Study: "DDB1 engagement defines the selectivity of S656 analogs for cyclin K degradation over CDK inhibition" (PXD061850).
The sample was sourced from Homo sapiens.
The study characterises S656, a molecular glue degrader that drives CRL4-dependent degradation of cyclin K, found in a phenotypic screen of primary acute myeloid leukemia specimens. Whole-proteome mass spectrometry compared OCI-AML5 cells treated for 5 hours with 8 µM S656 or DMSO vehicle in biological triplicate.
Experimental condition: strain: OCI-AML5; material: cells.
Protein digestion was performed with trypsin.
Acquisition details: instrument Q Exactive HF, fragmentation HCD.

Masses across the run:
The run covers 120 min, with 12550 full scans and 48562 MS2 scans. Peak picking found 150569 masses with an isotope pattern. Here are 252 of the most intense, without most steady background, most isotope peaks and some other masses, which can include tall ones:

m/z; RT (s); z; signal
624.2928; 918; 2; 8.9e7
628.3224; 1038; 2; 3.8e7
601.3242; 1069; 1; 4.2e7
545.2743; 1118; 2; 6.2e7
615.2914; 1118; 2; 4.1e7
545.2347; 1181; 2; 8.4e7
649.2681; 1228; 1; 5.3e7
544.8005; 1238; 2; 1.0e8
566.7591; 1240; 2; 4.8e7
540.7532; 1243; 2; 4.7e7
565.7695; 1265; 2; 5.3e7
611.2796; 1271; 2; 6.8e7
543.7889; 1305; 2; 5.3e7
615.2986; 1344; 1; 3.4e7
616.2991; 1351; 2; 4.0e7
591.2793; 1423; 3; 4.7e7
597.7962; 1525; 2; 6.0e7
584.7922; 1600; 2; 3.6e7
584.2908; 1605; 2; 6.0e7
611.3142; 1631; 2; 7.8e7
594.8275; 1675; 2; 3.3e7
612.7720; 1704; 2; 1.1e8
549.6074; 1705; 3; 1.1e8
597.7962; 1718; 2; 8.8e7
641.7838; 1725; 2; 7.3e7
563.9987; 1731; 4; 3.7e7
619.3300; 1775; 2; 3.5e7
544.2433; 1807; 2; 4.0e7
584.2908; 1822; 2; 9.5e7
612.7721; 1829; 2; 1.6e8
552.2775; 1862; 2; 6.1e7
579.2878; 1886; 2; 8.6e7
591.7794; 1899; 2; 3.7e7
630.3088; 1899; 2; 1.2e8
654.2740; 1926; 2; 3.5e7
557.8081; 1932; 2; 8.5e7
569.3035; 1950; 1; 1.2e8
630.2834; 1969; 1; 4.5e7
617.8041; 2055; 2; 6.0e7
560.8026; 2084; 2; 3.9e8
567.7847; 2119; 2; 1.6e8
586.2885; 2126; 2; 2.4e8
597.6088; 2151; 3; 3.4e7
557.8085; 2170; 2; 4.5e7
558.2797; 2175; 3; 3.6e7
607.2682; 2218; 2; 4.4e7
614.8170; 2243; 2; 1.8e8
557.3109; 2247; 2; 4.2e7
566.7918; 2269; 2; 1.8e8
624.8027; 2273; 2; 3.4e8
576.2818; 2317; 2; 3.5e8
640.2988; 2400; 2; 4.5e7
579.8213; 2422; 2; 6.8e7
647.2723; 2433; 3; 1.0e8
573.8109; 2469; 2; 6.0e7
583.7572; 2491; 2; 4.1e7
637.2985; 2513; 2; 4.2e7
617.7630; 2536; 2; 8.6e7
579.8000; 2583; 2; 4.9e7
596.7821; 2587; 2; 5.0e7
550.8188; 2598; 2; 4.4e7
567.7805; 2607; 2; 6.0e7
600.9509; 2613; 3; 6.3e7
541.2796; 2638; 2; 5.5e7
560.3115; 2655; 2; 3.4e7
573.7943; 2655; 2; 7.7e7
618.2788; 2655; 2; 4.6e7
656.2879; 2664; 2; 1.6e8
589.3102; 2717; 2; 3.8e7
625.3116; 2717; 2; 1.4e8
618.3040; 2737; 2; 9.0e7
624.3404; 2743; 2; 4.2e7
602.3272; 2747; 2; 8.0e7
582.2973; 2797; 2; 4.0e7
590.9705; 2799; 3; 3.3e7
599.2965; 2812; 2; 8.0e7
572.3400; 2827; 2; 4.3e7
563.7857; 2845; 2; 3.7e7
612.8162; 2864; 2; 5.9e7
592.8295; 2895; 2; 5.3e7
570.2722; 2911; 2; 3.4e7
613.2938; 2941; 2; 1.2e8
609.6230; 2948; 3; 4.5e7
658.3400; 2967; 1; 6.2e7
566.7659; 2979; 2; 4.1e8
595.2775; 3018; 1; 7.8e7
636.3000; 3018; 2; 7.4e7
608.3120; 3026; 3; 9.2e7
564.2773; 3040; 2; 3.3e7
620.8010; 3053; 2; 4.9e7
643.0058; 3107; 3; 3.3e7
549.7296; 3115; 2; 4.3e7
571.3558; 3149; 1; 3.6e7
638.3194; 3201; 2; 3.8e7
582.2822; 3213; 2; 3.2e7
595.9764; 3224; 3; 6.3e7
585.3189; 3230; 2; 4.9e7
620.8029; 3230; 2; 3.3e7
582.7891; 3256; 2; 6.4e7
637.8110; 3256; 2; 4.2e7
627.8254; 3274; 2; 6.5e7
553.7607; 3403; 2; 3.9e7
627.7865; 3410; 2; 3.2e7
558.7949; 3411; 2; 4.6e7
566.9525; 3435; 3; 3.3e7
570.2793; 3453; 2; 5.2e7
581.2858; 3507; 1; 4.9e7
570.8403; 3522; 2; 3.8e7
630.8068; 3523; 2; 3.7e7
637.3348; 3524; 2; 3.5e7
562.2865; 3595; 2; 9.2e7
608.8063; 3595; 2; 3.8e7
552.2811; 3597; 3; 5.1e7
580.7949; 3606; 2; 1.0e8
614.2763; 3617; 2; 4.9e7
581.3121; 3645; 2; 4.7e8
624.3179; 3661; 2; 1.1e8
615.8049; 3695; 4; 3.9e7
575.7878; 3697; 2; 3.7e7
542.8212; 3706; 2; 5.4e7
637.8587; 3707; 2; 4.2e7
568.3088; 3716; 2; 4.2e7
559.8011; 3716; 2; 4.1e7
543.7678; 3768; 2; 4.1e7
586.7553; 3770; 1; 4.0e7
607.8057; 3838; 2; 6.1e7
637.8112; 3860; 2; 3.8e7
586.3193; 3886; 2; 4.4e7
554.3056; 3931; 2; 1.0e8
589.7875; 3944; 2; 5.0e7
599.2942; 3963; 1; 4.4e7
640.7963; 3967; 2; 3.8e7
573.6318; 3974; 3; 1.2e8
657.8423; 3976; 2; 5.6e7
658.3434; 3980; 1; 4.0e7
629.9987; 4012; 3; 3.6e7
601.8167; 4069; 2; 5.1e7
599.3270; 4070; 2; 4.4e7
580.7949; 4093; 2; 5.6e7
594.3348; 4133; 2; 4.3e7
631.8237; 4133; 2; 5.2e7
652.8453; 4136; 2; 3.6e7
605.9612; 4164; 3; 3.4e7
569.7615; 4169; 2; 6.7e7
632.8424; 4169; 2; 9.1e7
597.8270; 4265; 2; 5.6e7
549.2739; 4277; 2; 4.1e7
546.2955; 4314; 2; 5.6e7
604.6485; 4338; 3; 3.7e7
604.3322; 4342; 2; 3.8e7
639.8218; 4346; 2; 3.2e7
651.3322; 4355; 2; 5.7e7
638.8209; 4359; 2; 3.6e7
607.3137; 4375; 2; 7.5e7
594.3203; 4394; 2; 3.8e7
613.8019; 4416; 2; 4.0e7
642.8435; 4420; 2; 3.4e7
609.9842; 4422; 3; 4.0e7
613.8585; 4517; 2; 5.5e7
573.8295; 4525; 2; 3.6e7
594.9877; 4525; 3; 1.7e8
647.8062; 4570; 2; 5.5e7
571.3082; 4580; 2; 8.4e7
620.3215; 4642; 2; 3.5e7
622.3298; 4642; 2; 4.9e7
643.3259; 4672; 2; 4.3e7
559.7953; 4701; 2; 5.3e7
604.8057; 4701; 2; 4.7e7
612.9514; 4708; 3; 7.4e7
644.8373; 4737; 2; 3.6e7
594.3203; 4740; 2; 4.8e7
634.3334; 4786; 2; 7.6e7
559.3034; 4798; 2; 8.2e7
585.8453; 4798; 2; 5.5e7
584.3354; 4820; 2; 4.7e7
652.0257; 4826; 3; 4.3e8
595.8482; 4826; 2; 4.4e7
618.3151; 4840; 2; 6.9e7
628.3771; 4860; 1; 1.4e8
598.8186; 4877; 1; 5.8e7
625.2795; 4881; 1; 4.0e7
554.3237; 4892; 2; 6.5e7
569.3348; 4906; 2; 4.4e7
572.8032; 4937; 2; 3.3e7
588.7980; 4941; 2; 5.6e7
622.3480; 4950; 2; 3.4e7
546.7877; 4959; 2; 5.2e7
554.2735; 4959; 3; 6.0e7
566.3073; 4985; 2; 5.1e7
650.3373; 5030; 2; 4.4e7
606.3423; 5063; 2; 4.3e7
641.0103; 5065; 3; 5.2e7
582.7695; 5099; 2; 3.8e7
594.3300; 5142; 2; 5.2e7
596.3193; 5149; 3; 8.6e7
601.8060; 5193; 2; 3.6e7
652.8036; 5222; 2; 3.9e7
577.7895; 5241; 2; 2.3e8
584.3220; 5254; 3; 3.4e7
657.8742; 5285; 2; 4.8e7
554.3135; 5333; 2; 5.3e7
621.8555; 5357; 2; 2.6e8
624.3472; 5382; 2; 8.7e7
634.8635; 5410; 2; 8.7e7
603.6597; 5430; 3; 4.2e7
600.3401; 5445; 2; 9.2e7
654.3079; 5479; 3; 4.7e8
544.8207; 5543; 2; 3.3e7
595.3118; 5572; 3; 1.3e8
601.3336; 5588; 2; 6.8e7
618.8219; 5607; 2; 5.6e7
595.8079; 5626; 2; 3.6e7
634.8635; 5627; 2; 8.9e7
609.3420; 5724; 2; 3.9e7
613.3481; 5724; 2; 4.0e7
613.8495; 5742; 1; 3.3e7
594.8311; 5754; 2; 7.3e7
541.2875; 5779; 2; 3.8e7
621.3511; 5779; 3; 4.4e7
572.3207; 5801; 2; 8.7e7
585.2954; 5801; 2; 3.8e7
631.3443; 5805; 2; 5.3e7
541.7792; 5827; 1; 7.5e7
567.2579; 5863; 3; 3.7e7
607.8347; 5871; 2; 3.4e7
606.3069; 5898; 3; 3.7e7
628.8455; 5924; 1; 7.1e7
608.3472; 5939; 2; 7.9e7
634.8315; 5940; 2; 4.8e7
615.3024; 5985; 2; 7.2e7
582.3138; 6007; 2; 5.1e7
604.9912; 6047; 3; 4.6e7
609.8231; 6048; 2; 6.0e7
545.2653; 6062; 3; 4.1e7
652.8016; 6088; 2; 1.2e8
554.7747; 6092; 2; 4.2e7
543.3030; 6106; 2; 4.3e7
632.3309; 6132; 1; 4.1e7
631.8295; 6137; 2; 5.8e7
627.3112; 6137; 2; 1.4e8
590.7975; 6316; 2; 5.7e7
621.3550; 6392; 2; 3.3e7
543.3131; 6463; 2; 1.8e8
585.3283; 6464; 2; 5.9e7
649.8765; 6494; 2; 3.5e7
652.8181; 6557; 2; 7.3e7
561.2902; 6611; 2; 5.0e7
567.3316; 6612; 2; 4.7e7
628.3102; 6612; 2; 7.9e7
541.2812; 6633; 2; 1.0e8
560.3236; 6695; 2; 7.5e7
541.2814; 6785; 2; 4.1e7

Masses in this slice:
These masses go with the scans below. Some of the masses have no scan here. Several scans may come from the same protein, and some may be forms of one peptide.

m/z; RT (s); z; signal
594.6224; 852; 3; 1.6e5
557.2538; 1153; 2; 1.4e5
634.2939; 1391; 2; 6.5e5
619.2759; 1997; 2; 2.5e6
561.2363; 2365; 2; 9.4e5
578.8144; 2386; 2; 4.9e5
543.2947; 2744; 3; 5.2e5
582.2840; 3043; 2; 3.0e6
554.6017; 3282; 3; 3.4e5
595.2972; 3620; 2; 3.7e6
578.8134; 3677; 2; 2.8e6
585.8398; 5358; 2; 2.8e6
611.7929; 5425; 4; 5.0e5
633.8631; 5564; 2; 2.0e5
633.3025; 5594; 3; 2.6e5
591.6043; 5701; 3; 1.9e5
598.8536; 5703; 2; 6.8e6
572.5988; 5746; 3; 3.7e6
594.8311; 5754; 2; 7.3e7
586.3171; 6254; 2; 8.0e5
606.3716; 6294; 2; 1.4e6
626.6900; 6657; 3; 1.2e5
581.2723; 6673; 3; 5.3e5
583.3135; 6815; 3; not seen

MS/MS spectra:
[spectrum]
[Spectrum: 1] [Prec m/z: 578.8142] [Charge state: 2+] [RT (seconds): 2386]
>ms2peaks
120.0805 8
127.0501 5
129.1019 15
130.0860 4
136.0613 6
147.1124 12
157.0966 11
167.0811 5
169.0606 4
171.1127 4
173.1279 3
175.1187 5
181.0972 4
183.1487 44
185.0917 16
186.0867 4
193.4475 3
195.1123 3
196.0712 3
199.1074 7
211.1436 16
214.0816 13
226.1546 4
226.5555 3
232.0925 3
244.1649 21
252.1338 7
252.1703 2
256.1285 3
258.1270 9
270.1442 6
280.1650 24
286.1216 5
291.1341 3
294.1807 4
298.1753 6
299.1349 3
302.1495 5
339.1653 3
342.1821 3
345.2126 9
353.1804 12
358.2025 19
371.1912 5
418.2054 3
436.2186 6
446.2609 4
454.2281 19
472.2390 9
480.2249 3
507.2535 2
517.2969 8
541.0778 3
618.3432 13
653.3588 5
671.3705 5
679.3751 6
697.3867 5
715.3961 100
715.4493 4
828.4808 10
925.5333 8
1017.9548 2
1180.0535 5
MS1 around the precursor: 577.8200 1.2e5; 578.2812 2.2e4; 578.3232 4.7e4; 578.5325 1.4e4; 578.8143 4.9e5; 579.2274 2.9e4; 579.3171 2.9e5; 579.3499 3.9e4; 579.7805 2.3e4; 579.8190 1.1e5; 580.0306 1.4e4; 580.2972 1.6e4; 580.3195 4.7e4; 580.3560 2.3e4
Fragment matches:
147.1124 → y1
244.1649 → y2
345.2126 → y3
446.2609 → y4
517.2969 → y5
618.3432 → y6
715.3961 → y7
358.2025 → y7++
828.4808 → y8
925.5333 → y9
232.0925 → b3
129.1019 → y1-H2O
130.0860 → y1-NH3
226.1546 → y2-H2O
697.3867 → y7-H2O
127.0501 → b2-H2O
214.0816 → b3-H2O
157.0966 → internal-SP-CO
167.0811 → internal-SP-H2O
171.1127 → internal-PT-CO
181.0972 → internal-PT-H2O
183.1487 → internal-PL-CO
185.0917 → internal-SP
199.1074 → internal-PT
211.1436 → internal-PL
252.1338 → internal-PTA-H2O
270.1442 → internal-PTA
280.1650 → internal-SPL-H2O
298.1753 → internal-SPL
371.1912 → internal-PTAT
472.2390 → internal-PTATT
ID: GSSPLPTATTPK (confidence 99%)

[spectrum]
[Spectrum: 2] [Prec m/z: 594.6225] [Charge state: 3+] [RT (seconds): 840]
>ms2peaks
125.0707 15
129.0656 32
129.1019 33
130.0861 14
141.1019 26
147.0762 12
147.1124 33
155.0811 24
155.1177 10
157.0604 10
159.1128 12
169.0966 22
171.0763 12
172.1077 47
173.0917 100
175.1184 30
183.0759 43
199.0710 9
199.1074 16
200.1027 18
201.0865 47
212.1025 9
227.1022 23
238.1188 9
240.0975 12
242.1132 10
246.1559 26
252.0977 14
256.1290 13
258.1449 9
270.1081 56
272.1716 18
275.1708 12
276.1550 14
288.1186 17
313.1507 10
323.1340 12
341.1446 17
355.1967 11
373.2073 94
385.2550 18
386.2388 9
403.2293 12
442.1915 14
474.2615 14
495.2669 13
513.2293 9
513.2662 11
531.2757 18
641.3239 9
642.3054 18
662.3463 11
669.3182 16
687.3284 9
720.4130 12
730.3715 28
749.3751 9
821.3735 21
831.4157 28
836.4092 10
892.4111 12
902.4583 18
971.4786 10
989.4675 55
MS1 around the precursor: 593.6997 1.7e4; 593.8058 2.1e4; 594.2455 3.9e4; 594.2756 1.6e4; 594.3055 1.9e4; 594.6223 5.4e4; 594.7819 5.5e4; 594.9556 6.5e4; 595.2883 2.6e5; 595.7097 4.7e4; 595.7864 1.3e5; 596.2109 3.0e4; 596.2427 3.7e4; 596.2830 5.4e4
Fragment matches: none
ID: unknown

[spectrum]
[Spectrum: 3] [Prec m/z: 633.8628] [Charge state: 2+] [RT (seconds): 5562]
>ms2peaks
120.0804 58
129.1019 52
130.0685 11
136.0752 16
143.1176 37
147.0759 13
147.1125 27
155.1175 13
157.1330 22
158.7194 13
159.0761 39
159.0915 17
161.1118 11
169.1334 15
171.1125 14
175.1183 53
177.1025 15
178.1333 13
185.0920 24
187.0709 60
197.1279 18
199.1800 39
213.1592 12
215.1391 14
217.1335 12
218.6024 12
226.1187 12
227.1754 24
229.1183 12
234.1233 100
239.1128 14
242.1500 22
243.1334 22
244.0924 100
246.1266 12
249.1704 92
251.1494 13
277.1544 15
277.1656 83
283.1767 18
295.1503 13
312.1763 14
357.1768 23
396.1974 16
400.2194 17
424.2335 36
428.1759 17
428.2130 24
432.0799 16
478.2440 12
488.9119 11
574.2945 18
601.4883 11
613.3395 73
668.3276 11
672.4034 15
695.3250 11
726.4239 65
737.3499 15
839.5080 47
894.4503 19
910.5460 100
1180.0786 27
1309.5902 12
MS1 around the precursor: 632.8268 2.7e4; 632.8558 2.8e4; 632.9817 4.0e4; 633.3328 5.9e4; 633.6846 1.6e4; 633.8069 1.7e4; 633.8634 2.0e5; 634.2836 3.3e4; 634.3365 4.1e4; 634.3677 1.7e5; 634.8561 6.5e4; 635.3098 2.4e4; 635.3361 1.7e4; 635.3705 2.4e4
Fragment matches:
175.1183 → y1
312.1763 → y2
613.3395 → y5
726.4239 → y6
839.5080 → y7
910.5460 → y8
187.0709 → b2
244.0924 → b3
357.1768 → b4
428.2130 → b5
295.1503 → y2-NH3
396.1974 → y3-NH3
159.0761 → a2
400.2194 → a5
242.1500 → internal-AGI
ID: DAGIALLSITHR (confidence 99%)

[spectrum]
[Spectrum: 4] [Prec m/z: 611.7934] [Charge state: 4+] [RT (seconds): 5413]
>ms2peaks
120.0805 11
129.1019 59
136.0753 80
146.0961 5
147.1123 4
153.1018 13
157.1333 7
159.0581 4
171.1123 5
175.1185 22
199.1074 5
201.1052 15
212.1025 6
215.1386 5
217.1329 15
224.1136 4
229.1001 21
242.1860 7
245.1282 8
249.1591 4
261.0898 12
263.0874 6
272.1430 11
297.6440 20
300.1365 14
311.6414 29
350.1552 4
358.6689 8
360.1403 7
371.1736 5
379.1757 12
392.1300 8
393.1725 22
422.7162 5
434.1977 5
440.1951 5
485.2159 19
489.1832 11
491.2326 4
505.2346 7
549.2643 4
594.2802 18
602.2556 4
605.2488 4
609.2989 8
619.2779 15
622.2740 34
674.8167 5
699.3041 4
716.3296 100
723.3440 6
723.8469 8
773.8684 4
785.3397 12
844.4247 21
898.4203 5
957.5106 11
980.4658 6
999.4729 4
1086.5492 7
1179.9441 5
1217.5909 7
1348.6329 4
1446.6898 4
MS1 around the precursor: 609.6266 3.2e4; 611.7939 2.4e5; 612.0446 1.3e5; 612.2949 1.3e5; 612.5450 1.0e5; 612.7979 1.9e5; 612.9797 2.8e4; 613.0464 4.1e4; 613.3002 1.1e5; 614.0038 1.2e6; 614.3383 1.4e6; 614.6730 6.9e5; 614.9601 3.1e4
Fragment matches:
175.1185 → y1
434.1977 → y4
505.2346 → y5
619.2779 → y6
716.3296 → y7
358.6689 → y7++
844.4247 → y8
422.7162 → y8++
957.5106 → y9
1086.5492 → y10
1217.5909 → y11
609.2989 → y11++
1348.6329 → y12
674.8167 → y12++
723.3440 → y13++
773.8684 → y14++
980.4658 → y17++
300.1365 → b2
371.1736 → b3
485.2159 → b4
622.2740 → b5
311.6414 → b5++
785.3397 → b6
393.1725 → b6++
898.4203 → b7
999.4729 → b8
602.2556 → y6-NH3
699.3041 → y7-NH3
350.1552 → y7-NH3++
605.2488 → b5-NH3
491.2326 → b8-H2O++
272.1430 → a2
594.2802 → a5
171.1123 → internal-TP-CO
199.1074 → internal-TP
201.1052 → internal-PM-CO
212.1025 → internal-PN
215.1386 → internal-IT
229.1001 → internal-PM
242.1860 → internal-LK
261.0898 → internal-ME
263.0874 → internal-MM
360.1403 → internal-PMM
392.1300 → internal-MME
489.1832 → internal-PMME
136.0753 → Y immonium
723.8469 → y13++ iso1
ID: [Delta:H(2)C(2)]-IC[Carbamidomethyl]ANHYITPMMELKPNAGSDR (confidence 90%)

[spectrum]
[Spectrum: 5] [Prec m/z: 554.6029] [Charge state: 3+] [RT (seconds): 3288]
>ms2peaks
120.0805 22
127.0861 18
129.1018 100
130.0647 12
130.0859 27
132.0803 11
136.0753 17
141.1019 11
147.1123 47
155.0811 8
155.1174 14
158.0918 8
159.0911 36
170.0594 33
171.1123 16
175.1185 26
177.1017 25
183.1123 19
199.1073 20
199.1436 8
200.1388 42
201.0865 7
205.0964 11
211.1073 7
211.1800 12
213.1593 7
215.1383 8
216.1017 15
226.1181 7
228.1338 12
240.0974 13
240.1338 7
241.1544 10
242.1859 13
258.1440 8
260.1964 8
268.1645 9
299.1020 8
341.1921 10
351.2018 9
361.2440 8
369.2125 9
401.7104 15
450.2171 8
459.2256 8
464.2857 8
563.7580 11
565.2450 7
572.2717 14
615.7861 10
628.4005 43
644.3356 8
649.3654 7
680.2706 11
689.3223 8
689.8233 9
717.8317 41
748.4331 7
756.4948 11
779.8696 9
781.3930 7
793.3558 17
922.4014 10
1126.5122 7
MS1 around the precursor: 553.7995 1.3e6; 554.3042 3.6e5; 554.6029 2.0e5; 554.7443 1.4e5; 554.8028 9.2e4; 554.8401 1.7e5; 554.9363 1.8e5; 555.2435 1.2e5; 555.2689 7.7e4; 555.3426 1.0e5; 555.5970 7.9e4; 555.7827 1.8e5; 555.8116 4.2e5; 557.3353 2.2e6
Fragment matches:
175.1185 → y1
401.7104 → y6++
459.2256 → y7++
572.2717 → y9++
615.7861 → y10++
689.3223 → y11++
717.8317 → y12++
228.1338 → b2
158.0918 → y1-NH3
450.2171 → y7-H2O++
1126.5122 → y9-NH3
563.7580 → y9-NH3++
211.1073 → b2-NH3
200.1388 → a2
120.0805 → F immonium
689.8233 → y11++ iso1
ID: NLGFSPEDREENVR (confidence 99%)

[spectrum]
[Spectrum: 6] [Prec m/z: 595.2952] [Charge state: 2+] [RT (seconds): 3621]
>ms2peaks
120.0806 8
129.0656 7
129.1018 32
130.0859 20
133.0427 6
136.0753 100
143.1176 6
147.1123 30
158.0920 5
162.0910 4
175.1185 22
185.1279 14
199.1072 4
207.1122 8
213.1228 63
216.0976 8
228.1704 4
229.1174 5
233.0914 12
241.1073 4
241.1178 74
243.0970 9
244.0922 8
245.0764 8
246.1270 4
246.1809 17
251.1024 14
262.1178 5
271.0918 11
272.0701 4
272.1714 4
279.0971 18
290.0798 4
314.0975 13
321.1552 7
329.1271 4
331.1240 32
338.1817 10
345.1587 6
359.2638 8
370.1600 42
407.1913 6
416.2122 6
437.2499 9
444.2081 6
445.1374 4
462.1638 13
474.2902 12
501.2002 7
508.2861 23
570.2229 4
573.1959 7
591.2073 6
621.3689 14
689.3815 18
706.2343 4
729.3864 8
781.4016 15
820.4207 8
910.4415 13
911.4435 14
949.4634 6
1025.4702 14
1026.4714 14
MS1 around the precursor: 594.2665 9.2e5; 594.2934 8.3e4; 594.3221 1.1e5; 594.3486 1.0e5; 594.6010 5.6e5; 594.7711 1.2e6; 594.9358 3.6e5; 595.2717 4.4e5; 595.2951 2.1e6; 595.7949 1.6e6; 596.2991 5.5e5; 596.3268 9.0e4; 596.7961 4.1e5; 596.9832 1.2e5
Fragment matches:
147.1123 → y1
246.1809 → y2
359.2638 → y3
474.2902 → y4
689.3815 → y6
820.4207 → y7
949.4634 → y8
241.1178 → b2
370.1600 → b3
501.2002 → b4
129.1018 → y1-H2O
130.0859 → y1-NH3
228.1704 → y2-H2O
570.2229 → b5-H2O
213.1228 → a2
331.1240 → internal-SQD
444.2081 → internal-SQDI
462.1638 → internal-MSQD
ID: [Delta:H(2)C(2)]-VDEMSQDIVK (confidence 90%)

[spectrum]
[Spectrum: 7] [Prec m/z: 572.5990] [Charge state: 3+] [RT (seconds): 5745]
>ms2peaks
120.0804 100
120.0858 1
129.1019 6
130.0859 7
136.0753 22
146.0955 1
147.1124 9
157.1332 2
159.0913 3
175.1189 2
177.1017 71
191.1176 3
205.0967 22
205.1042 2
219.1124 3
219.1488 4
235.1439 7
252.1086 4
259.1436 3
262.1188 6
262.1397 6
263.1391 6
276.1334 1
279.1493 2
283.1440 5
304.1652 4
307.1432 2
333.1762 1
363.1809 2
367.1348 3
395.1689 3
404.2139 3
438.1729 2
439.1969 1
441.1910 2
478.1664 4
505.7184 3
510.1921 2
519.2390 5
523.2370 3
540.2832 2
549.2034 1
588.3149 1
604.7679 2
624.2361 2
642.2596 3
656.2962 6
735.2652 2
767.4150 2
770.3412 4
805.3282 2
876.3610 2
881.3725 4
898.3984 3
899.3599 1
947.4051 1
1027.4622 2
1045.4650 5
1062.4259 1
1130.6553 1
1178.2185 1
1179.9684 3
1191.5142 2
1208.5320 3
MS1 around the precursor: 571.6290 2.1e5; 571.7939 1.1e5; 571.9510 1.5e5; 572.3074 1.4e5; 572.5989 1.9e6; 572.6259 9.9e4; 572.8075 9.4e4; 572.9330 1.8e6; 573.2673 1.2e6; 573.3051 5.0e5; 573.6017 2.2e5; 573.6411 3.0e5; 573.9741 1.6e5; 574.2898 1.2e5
Fragment matches:
147.1124 → y1
262.1397 → y2
333.1762 → y3
404.2139 → y4
519.2390 → y5
656.2962 → y6
770.3412 → y7
898.3984 → y8
1045.4650 → y9
523.2370 → y9++
1208.5320 → y10
604.7679 → y10++
205.0967 → b2
262.1188 → b3
129.1019 → y1-H2O
130.0859 → y1-NH3
881.3725 → y8-NH3
441.1910 → y8-NH3++
1027.4622 → y9-H2O
1191.5142 → y10-NH3
177.1017 → a2
235.1439 → internal-VY-CO
252.1086 → internal-NH
263.1391 → internal-VY
276.1334 → internal-FQ
304.1652 → internal-GFV
367.1348 → internal-NHD
395.1689 → internal-HDAA
438.1729 → internal-NHDA
439.1969 → internal-YFQ
120.0804 → F immonium
136.0753 → Y immonium
ID: GFGFVYFQNHDAADK (confidence 99%)

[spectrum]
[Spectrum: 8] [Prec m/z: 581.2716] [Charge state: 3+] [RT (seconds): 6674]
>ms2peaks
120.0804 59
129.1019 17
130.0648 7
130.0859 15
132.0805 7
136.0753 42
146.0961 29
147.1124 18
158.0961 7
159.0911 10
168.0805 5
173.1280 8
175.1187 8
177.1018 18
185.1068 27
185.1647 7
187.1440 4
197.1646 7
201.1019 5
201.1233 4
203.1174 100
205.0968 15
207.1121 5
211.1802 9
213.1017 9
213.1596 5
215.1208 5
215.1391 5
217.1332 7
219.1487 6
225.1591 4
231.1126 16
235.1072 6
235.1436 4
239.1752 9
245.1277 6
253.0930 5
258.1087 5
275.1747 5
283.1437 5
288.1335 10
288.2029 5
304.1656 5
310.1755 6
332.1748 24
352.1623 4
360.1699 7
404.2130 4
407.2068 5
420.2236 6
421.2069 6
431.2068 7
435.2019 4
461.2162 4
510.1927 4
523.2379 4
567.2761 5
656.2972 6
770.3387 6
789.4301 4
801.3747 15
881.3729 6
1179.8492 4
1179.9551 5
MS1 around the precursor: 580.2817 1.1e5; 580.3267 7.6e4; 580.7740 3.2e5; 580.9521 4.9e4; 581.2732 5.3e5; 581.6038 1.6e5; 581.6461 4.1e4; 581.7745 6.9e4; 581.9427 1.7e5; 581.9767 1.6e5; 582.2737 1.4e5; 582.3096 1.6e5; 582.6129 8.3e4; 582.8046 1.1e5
Relative to scan 7, the neutral mass is about 26.02 Da heavier. The peaks in common include scan 7's y1, y4, y6, y7 and y9++. Shifted by that mass: that scan's b2 to 231.1126, b3 to 288.1335.
Fragment matches:
147.1124 → y1
404.2130 → y4
656.2972 → y6
770.3387 → y7
523.2379 → y9++
231.1126 → b2
288.1335 → b3
435.2019 → b4
129.1019 → y1-H2O
130.0859 → y1-NH3
881.3729 → y8-NH3
213.1017 → b2-H2O
203.1174 → a2
407.2068 → a4
177.1018 → internal-FG-CO
205.0968 → internal-FG
253.0930 → internal-HD
258.1087 → internal-DAA
304.1656 → internal-GFV
352.1623 → internal-FGF
120.0804 → F immonium
136.0753 → Y immonium
ID: [Delta:H(2)C(2)]-GFGFVYFQNHDAADK (confidence 85%); else something else (confidence 15%)

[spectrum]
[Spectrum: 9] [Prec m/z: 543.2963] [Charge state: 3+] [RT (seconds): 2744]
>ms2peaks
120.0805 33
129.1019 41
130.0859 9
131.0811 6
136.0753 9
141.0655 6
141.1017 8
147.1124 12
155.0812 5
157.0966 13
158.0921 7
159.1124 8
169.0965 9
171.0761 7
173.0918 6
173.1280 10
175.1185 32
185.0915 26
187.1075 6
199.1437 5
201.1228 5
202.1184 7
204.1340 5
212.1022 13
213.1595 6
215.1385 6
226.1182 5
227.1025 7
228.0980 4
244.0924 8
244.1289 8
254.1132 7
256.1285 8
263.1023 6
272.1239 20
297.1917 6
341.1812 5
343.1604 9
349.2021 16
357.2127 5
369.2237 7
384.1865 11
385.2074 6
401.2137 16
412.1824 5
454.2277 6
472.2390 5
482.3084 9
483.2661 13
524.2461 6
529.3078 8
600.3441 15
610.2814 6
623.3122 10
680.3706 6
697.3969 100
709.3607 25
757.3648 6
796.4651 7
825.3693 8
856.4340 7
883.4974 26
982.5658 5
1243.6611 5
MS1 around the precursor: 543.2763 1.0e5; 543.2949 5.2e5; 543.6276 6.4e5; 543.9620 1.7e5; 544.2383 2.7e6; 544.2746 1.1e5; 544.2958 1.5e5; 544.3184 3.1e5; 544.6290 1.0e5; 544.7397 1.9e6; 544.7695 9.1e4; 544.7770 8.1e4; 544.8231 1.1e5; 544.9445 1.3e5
Fragment matches:
175.1185 → y1
401.2137 → y3
529.3078 → y4
600.3441 → y5
697.3969 → y6
349.2021 → y6++
796.4651 → y7
883.4974 → y8
982.5658 → y9
1243.6611 → y12
185.0915 → b2
272.1239 → b3
385.2074 → b4
472.2390 → b5
158.0921 → y1-NH3
384.1865 → y3-NH3
680.3706 → y6-NH3
254.1132 → b3-H2O
454.2277 → b5-H2O
157.0966 → a2
244.1289 → a3
357.2127 → a4
141.1017 → internal-PA-CO
159.1124 → internal-SV-CO
169.0965 → internal-PA
173.1280 → internal-SI-CO
187.1075 → internal-SV
201.1228 → internal-SI
227.1025 → internal-PE
297.1917 → internal-PAK
ID: [Delta:H(2)C(2)]-TGSISSSVSVPAKPER (confidence 85%); else something else (confidence 15%)

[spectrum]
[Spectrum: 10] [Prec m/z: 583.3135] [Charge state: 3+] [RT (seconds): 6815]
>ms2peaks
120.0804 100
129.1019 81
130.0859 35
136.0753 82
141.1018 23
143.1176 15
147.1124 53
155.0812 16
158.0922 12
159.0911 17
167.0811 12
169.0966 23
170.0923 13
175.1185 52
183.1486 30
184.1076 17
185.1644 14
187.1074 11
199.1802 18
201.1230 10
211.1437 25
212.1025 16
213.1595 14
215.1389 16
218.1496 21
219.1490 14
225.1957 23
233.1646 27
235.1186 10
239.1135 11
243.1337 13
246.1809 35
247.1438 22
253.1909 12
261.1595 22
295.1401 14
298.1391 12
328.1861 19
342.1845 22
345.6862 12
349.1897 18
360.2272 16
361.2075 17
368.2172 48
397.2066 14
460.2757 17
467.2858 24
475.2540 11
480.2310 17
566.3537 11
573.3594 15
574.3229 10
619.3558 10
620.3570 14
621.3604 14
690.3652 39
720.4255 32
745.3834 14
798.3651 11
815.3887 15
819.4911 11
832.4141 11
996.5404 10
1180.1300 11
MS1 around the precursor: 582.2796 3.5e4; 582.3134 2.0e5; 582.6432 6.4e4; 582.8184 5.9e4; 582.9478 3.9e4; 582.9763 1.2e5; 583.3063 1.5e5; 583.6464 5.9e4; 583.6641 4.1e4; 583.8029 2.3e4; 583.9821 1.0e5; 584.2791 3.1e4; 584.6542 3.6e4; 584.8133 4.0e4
Fragment matches:
147.1124 → y1
218.1496 → y2
349.1897 → y3
480.2310 → y4
690.3652 → y6
345.6862 → y6++
212.1025 → b2
129.1019 → y1-H2O
130.0859 → y1-NH3
201.1230 → y2-NH3
295.1401 → b3-H2O
184.1076 → a2
ID: [Delta:H(2)C(2)]-NATVHPGLELPLMMAK (confidence 40%); else something else (confidence 60%)

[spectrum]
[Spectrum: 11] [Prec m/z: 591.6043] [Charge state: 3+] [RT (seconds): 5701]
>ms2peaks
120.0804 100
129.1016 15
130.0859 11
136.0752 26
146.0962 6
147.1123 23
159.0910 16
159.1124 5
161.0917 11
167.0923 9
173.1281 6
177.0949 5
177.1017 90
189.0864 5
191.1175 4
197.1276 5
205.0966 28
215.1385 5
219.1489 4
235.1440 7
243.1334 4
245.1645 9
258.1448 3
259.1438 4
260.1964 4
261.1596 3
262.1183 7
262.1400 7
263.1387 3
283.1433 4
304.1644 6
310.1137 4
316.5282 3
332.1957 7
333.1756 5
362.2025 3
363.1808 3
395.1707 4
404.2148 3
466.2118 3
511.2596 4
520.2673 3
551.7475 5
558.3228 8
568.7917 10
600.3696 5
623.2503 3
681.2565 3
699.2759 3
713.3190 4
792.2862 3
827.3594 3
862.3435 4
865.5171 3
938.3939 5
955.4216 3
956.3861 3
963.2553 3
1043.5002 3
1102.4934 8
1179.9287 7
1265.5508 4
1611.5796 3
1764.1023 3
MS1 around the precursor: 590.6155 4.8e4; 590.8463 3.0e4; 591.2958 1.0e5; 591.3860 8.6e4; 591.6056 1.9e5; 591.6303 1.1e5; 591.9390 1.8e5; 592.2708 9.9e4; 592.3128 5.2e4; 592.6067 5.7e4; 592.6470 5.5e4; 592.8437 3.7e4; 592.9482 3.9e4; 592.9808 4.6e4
Against scan 7, this peptide measures about 57.02 Da heavier. Recurring here: that scan's b2, b3, y1, y2, y3 and y4. Shifted by that mass, divided by the ion's charge: that scan's y6 to 713.3190, y7 to 827.3594, y8 to 955.4216, y9 to 1102.4934, y9++ to 551.7475.
Fragment matches:
147.1123 → y1
262.1400 → y2
333.1756 → y3
167.0923 → y3++
404.2148 → y4
713.3190 → y6
827.3594 → y7
955.4216 → y8
1102.4934 → y9
551.7475 → y9++
1265.5508 → y10
205.0966 → b2
262.1183 → b3
129.1016 → y1-H2O
130.0859 → y1-NH3
938.3939 → y8-NH3
177.1017 → a2
235.1440 → internal-VY-CO
263.1387 → internal-VY
304.1644 → internal-GFV
310.1137 → internal-H[Carbamidomethyl]D
120.0804 → F immonium
136.0752 → Y immonium
ID: GFGFVYFQNH[Carbamidomethyl]DAADK (confidence 70%); else GFGFVYFQNHD[Carbamidomethyl]AADK (confidence 5%); else something else (confidence 25%)
Localization is not certain.

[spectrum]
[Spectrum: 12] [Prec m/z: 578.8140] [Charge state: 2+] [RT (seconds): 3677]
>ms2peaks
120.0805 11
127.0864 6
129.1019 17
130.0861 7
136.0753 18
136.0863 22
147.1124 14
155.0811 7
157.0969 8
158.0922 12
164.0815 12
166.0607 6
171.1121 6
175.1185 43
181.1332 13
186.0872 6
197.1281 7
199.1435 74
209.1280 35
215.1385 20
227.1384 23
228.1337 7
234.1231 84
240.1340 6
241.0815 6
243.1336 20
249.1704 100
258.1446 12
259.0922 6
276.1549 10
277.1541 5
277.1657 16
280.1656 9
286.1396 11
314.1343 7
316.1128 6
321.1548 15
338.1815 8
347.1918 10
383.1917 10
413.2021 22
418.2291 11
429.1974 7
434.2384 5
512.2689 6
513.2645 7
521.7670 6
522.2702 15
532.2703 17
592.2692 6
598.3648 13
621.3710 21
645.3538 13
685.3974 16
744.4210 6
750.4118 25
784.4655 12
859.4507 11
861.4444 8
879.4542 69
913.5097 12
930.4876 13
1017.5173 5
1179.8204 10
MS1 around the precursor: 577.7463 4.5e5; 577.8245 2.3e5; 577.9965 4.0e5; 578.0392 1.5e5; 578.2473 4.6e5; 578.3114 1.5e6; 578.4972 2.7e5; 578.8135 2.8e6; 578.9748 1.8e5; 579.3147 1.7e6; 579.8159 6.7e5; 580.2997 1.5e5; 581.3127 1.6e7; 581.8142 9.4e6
Fragment matches:
147.1124 → y1
276.1549 → y2
347.1918 → y3
418.2291 → y4
532.2703 → y5
645.3538 → y6
744.4210 → y7
859.4507 → y8
930.4876 → y9
227.1384 → b2
413.2021 → b4
512.2689 → b5
129.1019 → y1-H2O
130.0861 → y1-NH3
258.1446 → y2-H2O
209.1280 → b2-H2O
280.1656 → b3-H2O
199.1435 → a2
286.1396 → internal-ADV
ID: [Delta:H(2)C(2)]-VTADVINAAEK (confidence 85%); else something else (confidence 15%)

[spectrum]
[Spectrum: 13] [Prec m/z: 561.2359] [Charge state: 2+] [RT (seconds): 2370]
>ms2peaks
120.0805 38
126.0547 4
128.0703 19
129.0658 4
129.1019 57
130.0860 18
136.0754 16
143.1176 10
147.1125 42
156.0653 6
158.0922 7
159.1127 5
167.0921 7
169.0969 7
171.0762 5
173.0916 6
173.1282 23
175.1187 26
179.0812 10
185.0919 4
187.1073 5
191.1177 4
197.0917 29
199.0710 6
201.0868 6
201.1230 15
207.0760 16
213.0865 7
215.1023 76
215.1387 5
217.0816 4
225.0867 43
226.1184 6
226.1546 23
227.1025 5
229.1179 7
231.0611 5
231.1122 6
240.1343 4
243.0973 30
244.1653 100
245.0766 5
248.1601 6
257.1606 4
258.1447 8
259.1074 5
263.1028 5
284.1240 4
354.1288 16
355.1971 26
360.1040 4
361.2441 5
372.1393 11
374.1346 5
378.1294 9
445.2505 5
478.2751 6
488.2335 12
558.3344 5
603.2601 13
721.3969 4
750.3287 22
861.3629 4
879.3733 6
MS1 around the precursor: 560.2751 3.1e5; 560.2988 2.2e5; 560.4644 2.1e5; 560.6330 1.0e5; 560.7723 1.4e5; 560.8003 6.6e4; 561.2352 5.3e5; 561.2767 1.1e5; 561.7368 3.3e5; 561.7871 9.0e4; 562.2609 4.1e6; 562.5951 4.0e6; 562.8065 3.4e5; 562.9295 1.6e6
Fragment matches:
147.1125 → y1
244.1653 → y2
488.2335 → y4
603.2601 → y5
750.3287 → y6
879.3733 → y7
156.0653 → b1
243.0973 → b2
372.1393 → b3
129.1019 → y1-H2O
130.0860 → y1-NH3
226.1546 → y2-H2O
355.1971 → y3-H2O
861.3629 → y7-H2O
225.0867 → b2-H2O
354.1288 → b3-H2O
128.0703 → a1
215.1023 → a2
199.0710 → internal-SE-H2O
217.0816 → internal-SE
227.1025 → internal-EP
231.0611 → internal-DD
245.0766 → internal-DE
263.1028 → internal-FD
360.1040 → internal-DDE
378.1294 → internal-FDD
120.0805 → F immonium
ID: [Delta:H(2)C(2)]-ESEFDDEPK (confidence 90%)

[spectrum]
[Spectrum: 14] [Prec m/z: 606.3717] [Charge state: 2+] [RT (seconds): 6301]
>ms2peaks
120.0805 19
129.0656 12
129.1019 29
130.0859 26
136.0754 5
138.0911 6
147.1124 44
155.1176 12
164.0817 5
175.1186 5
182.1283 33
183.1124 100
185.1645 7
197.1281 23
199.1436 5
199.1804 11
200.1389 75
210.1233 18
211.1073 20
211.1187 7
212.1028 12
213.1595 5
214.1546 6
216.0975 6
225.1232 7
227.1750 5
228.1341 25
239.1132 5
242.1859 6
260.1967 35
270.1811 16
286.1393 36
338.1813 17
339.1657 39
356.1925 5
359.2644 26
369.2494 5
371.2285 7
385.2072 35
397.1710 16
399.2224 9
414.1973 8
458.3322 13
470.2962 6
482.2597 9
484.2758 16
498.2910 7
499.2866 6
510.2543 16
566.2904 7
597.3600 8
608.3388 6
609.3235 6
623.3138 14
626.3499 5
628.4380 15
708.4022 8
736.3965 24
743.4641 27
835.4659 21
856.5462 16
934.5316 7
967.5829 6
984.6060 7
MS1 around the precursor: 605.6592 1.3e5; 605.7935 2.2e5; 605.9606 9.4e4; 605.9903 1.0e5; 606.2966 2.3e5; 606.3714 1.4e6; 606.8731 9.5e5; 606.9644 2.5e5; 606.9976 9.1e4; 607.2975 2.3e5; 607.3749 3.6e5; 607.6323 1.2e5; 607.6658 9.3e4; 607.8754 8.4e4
Fragment matches:
147.1124 → y1
260.1967 → y2
359.2644 → y3
458.3322 → y4
628.4380 → y6
743.4641 → y7
856.5462 → y8
984.6060 → y9
228.1341 → b2
356.1925 → b3
129.1019 → y1-H2O
130.0859 → y1-NH3
242.1859 → y2-H2O
967.5829 → y9-NH3
210.1233 → b2-H2O
211.1073 → b2-NH3
338.1813 → b3-H2O
339.1657 → b3-NH3
566.2904 → b5-H2O
623.3138 → b6-H2O
736.3965 → b7-H2O
835.4659 → b8-H2O
934.5316 → b9-H2O
200.1389 → a2
597.3600 → p-H2O++
185.1645 → internal-LV-CO
199.1436 → internal-VV
213.1595 → internal-LV
270.1811 → internal-GLV
286.1393 → internal-IDG
369.2494 → internal-GLVV
385.2072 → internal-DGLV
399.2224 → internal-IDGL
414.1973 → internal-QIDG
ID: QVQIDGLVVLK (confidence 99%)

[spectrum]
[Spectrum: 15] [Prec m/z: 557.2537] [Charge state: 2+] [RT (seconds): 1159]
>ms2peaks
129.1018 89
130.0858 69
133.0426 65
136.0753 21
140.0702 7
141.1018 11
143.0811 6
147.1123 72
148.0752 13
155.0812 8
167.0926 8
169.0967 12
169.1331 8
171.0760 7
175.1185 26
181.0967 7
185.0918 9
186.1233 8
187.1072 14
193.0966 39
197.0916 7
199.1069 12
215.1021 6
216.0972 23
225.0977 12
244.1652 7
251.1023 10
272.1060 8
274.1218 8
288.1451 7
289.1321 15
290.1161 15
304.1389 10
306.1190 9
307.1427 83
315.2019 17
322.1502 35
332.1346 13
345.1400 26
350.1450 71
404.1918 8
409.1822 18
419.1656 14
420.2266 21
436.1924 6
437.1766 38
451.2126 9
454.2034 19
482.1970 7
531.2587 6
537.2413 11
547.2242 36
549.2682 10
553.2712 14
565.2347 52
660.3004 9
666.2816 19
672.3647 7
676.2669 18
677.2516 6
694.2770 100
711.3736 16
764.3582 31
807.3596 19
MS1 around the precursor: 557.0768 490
Fragment matches:
147.1123 → y1
307.1427 → y2
420.2266 → y3
549.2682 → y4
764.3582 → y6
451.2126 → y7++
350.1450 → b3
437.1766 → b4
565.2347 → b5
694.2770 → b6
807.3596 → b7
129.1018 → y1-H2O
130.0858 → y1-NH3
289.1321 → y2-H2O
290.1161 → y2-NH3
531.2587 → y4-H2O
660.3004 → y5-NH3
332.1346 → b3-H2O
419.1656 → b4-H2O
547.2242 → b5-H2O
676.2669 → b6-H2O
677.2516 → b6-NH3
185.0918 → a2
322.1502 → a3
409.1822 → a4
537.2413 → a5
666.2816 → a6
216.0972 → internal-SQ
225.0977 → internal-HS
274.1218 → internal-LC[Carbamidomethyl]
345.1400 → internal-SQE
454.2034 → internal-THSQ
482.1970 → internal-HSQE
133.0426 → C(cam) immonium
ID: [Gln->pyro-Glu]-QTHSQELC[Carbamidomethyl]K (confidence 99%)

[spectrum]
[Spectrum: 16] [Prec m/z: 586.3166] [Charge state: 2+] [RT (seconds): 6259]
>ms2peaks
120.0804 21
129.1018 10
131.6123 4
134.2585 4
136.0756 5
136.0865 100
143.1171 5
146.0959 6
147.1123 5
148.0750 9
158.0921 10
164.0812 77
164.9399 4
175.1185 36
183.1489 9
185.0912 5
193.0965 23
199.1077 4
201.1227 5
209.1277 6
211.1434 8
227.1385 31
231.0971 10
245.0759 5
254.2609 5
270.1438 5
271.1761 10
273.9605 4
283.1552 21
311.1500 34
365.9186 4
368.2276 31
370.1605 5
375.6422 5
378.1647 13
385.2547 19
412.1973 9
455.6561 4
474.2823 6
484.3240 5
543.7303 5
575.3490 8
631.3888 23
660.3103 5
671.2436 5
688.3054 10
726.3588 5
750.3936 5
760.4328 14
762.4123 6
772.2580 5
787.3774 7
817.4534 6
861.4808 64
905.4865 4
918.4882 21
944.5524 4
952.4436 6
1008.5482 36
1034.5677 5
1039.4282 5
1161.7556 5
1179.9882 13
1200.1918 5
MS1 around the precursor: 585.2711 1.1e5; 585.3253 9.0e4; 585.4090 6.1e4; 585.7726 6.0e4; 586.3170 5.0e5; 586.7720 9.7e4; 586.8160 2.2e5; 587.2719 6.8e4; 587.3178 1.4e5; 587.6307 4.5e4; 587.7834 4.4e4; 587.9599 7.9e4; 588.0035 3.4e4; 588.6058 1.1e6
Fragment matches:
175.1185 → y1
385.2547 → y3
484.3240 → y4
631.3888 → y5
760.4328 → y6
861.4808 → y7
1008.5482 → y8
164.0812 → b1
311.1500 → b2
412.1973 → b3
688.3054 → b5
787.3774 → b6
158.0921 → y1-NH3
271.1761 → y2-NH3
368.2276 → y3-NH3
136.0865 → a1
283.1552 → a2
660.3103 → a5
183.1489 → internal-PL-CO
211.1434 → internal-PL
231.0971 → internal-TE
378.1647 → internal-FTE
120.0804 → F immonium
ID: [Delta:H(2)C(2)]-HFTEFVPLR (confidence 90%)

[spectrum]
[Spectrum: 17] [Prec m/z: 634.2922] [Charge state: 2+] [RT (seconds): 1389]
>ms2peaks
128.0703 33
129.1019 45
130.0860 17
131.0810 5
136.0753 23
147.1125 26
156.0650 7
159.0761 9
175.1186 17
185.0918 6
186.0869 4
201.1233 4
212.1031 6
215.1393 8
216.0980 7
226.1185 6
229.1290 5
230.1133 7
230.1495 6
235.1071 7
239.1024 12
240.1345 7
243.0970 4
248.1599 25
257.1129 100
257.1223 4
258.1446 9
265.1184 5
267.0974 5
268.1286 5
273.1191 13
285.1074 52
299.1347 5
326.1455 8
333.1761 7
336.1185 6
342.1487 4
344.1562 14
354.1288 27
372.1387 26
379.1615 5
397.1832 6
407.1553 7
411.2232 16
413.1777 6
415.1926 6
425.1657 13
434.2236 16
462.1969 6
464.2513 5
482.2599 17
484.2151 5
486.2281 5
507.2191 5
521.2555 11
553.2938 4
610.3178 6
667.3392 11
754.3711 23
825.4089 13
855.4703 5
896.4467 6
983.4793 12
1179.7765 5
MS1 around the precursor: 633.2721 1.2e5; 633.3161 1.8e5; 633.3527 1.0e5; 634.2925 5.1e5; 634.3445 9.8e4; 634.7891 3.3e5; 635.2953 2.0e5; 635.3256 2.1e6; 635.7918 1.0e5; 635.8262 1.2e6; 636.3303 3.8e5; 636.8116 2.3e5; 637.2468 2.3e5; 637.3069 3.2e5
Fragment matches:
147.1125 → y1
248.1599 → y2
411.2232 → y3
482.2599 → y4
553.2938 → y5
610.3178 → y6
667.3392 → y7
754.3711 → y8
825.4089 → y9
896.4467 → y10
983.4793 → y11
156.0650 → b1
285.1074 → b2
372.1387 → b3
129.1019 → y1-H2O
130.0860 → y1-NH3
230.1495 → y2-H2O
464.2513 → y4-H2O
267.0974 → b2-H2O
354.1288 → b3-H2O
425.1657 → b4-H2O
128.0703 → a1
257.1129 → a2
131.0810 → internal-SA-CO
159.0761 → internal-SA
186.0869 → internal-GGA
212.1031 → internal-SAA-H2O
216.0980 → internal-ASG
230.1133 → internal-SAA
235.1071 → internal-AY
257.1223 → internal-GGAA
265.1184 → internal-YT
273.1191 → internal-ASGG
136.0753 → Y immonium
ID: [Delta:H(2)C(2)]-EESAASGGAAYTK (confidence 90%)

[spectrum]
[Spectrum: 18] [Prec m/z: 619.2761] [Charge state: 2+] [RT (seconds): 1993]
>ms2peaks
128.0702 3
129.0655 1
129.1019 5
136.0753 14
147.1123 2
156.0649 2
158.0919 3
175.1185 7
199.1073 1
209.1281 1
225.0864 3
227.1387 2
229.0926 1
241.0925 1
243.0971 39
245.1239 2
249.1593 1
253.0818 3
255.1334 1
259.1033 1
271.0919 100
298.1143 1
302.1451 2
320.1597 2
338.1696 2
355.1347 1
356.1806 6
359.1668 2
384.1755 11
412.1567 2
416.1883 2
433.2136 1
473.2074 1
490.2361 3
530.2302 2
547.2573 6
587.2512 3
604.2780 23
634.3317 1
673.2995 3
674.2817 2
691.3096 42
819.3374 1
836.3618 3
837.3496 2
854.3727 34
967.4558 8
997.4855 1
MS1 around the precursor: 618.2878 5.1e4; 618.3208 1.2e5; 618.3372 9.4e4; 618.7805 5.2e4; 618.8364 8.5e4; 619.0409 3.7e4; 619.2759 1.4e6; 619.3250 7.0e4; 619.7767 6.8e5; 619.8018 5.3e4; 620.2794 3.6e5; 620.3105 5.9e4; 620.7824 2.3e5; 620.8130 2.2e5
Fragment matches:
175.1185 → y1
433.2136 → y5
490.2361 → y6
547.2573 → y7
604.2780 → y8
691.3096 → y9
854.3727 → y10
967.4558 → y11
156.0649 → b1
271.0919 → b2
384.1755 → b3
158.0919 → y1-NH3
245.1239 → y2-NH3
302.1451 → y3-NH3
359.1668 → y4-NH3
416.1883 → y5-NH3
473.2074 → y6-NH3
530.2302 → y7-NH3
587.2512 → y8-NH3
673.2995 → y9-H2O
674.2817 → y9-NH3
836.3618 → y10-H2O
837.3496 → y10-NH3
253.0818 → b2-H2O
128.0702 → a1
243.0971 → a2
356.1806 → a3
229.0926 → internal-GGGG
259.1033 → internal-SGGG
136.0753 → Y immonium
ID: [Delta:H(2)C(2)]-EDIYSGGGGGGSR (confidence 90%)

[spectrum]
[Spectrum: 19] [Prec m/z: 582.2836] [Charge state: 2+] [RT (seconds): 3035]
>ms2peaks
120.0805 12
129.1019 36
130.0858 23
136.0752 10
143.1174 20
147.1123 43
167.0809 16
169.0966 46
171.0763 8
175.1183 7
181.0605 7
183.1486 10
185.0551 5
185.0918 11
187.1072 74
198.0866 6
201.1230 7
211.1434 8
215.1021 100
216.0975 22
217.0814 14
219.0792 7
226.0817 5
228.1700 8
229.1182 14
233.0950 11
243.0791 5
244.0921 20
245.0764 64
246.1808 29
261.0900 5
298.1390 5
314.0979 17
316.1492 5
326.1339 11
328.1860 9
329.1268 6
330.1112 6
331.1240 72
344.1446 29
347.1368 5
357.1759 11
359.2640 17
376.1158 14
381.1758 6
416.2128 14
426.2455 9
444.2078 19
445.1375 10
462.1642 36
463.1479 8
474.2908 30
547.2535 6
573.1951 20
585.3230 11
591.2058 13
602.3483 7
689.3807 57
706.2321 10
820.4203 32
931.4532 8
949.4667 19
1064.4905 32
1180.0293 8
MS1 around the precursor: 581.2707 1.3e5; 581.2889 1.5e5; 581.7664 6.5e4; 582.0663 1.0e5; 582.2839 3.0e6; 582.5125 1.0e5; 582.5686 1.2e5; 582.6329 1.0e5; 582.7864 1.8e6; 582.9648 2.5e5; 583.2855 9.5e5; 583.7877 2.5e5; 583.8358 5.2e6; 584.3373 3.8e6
Against scan 6, this peptide measures about 26.02 Da lighter. Shared peaks include that scan's y1, y2, y3, y4, y6, y7 and y8. Moved by the same mass: that scan's b3 to 344.1446.
Fragment matches:
147.1123 → y1
246.1808 → y2
359.2640 → y3
474.2908 → y4
602.3483 → y5
689.3807 → y6
820.4203 → y7
949.4667 → y8
1064.4905 → y9
215.1021 → b2
344.1446 → b3
129.1019 → y1-H2O
130.0858 → y1-NH3
228.1700 → y2-H2O
585.3230 → y5-NH3
931.4532 → y8-H2O
326.1339 → b3-H2O
187.1072 → a2
316.1492 → a3
198.0866 → internal-SQ-H2O
201.1230 → internal-DI-CO
216.0975 → internal-SQ
217.0814 → internal-DE-CO
219.0792 → internal-MS
229.1182 → internal-DI
233.0950 → internal-EM-CO
243.0791 → internal-EM-H2O
244.0921 → internal-QD
245.0764 → internal-DE
261.0900 → internal-EM
328.1860 → internal-DIV
329.1268 → internal-MSQ-H2O
331.1240 → internal-SQD
347.1368 → internal-MSQ
357.1759 → internal-QDI
376.1158 → internal-DEM
444.2078 → internal-SQDI
462.1642 → internal-MSQD
463.1479 → internal-DEMS
ID: VDEMSQDIVK (confidence 99%)

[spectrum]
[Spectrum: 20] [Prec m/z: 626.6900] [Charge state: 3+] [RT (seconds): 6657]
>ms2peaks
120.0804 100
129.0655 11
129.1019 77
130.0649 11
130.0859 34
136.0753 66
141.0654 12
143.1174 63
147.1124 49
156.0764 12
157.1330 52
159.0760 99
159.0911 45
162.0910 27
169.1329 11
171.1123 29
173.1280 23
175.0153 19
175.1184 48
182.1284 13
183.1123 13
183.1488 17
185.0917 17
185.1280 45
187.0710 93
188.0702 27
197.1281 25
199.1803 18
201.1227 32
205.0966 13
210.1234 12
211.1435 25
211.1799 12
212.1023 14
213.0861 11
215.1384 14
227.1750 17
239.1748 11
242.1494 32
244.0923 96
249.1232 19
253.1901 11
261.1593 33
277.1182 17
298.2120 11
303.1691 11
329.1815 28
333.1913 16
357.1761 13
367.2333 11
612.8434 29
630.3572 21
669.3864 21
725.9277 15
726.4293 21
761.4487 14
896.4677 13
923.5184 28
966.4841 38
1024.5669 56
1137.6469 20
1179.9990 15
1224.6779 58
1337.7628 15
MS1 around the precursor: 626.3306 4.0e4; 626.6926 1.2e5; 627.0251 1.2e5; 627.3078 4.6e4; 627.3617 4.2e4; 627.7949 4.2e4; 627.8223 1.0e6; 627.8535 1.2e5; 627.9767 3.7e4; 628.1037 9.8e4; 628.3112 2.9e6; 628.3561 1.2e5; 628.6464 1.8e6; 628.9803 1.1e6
Relative to scan 3, the neutral mass is about 611.34 Da heavier. The peaks in common include that scan's b2, b3 and b4. Shifted by that mass: that scan's y2 to 923.5184 (y7 here), y5 to 1224.6779 (y10 here), y6 to 1337.7628 (y11 here).
Fragment matches:
147.1124 → y1
333.1913 → y2
630.3572 → y5
923.5184 → y7
1024.5669 → y8
1137.6469 → y9
1224.6779 → y10
612.8434 → y10++
1337.7628 → y11
669.3864 → y11++
725.9277 → y12++
761.4487 → y13++
187.0710 → b2
244.0923 → b3
357.1761 → b4
129.1019 → y1-H2O
130.0859 → y1-NH3
159.0760 → a2
329.1815 → a4
242.1494 → internal-AGI
298.2120 → internal-IAL
159.0911 → W immonium
726.4293 → y12++ iso1
ID: DAGIALLSITHRPSLWK (confidence 99%)

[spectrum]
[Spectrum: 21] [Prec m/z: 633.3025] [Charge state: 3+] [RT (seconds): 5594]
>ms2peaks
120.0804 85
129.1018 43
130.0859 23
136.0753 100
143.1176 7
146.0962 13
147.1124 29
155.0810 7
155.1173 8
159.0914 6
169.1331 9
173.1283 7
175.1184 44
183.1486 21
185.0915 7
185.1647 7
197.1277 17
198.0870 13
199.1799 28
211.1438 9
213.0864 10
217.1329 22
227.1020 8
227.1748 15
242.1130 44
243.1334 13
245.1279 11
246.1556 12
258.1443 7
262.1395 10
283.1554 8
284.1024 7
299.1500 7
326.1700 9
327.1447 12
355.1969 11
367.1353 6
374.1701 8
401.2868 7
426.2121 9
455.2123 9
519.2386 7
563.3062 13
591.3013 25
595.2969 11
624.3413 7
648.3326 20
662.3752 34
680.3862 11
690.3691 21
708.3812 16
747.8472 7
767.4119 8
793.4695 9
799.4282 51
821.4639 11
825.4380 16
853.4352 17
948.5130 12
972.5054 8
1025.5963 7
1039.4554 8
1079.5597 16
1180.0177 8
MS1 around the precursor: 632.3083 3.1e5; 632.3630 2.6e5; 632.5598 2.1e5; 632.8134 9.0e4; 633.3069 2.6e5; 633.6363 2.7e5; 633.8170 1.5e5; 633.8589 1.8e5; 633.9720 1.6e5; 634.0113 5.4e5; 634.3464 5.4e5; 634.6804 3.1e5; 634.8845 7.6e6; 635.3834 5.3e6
Fragment matches:
147.1124 → y1
262.1395 → y2
519.2386 → y5
591.3013 → b5
690.3691 → b6
853.4352 → b7
747.8472 → b12++
129.1018 → y1-H2O
130.0859 → y1-NH3
563.3062 → a5
662.3752 → a6
825.4380 → a7
367.1353 → internal-NHD
120.0804 → F immonium
136.0753 → Y immonium
ID: [Delta:H(2)C(2)]-RGFGFVYFQNHDAADK (confidence 30%); else something else (confidence 70%)

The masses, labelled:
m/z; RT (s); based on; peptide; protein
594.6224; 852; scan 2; unknown; -
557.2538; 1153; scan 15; [Gln->pyro-Glu]-QTHSQELC[Carbamidomethyl]K; KIF11
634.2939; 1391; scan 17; [Delta:H(2)C(2)]-EESAASGGAAYTK; THRAP3
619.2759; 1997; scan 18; [Delta:H(2)C(2)]-EDIYSGGGGGGSR; HNRNPA0
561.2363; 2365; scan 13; [Delta:H(2)C(2)]-ESEFDDEPK; THRAP3
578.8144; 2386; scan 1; GSSPLPTATTPK; MSTO1
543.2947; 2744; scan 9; [Delta:H(2)C(2)]-TGSISSSVSVPAKPER; ZC3H14
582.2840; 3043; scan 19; VDEMSQDIVK; EIF3H
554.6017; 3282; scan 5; NLGFSPEDREENVR; PAPSS1
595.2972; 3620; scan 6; [Delta:H(2)C(2)]-VDEMSQDIVK; EIF3H
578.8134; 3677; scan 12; [Delta:H(2)C(2)]-VTADVINAAEK; PHGDH
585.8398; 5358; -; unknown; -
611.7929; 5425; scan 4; [Delta:H(2)C(2)]-IC[Carbamidomethyl]ANHYITPMMELKPNAGSDR; RANBP1
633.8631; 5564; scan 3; DAGIALLSITHR; ABCD1
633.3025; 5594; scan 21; [Delta:H(2)C(2)]-RGFGFVYFQNHDAADK (only a guess); HNRNPA0, if the peptide is right
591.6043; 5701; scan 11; GFGFVYFQNH[Carbamidomethyl]DAADK (uncertain); HNRNPA0, if the peptide is right
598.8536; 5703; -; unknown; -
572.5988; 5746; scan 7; GFGFVYFQNHDAADK; HNRNPA0
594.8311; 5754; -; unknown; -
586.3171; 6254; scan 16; [Delta:H(2)C(2)]-HFTEFVPLR; ATP6V1A
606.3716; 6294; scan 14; QVQIDGLVVLK; EIF3H
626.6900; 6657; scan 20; DAGIALLSITHRPSLWK; ABCD1
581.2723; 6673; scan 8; [Delta:H(2)C(2)]-GFGFVYFQNHDAADK; HNRNPA0
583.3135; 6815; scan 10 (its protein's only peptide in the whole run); [Delta:H(2)C(2)]-NATVHPGLELPLMMAK (only a guess); PRPSAP1, if the peptide is right (rests on one peptide)

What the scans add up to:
- Scans 3 and 20: 2 peptides of ATP-binding cassette sub-family D member 1 (ABCD1, P33897). These scans cover residues 649-665 of its 745 residues.
- Scans 6, 14 and 19: 2 peptides of Eukaryotic translation initiation factor 3 subunit H (EIF3H, O15372). These scans cover residues 38-48 and 250-259 of its 352 residues.
- Scans 7, 8 and 18: 2 peptides of Heterogeneous nuclear ribonucleoprotein A0 (HNRNPA0, Q13151). These scans cover residues 140-154 and 177-189 of its 305 residues. Scans 11 and 21 may belong here too.
- Scans 13 and 17: 2 peptides of Thyroid hormone receptor-associated protein 3 (THRAP3, Q9Y2W1). These scans cover residues 334-346 and 443-451 of its 955 residues.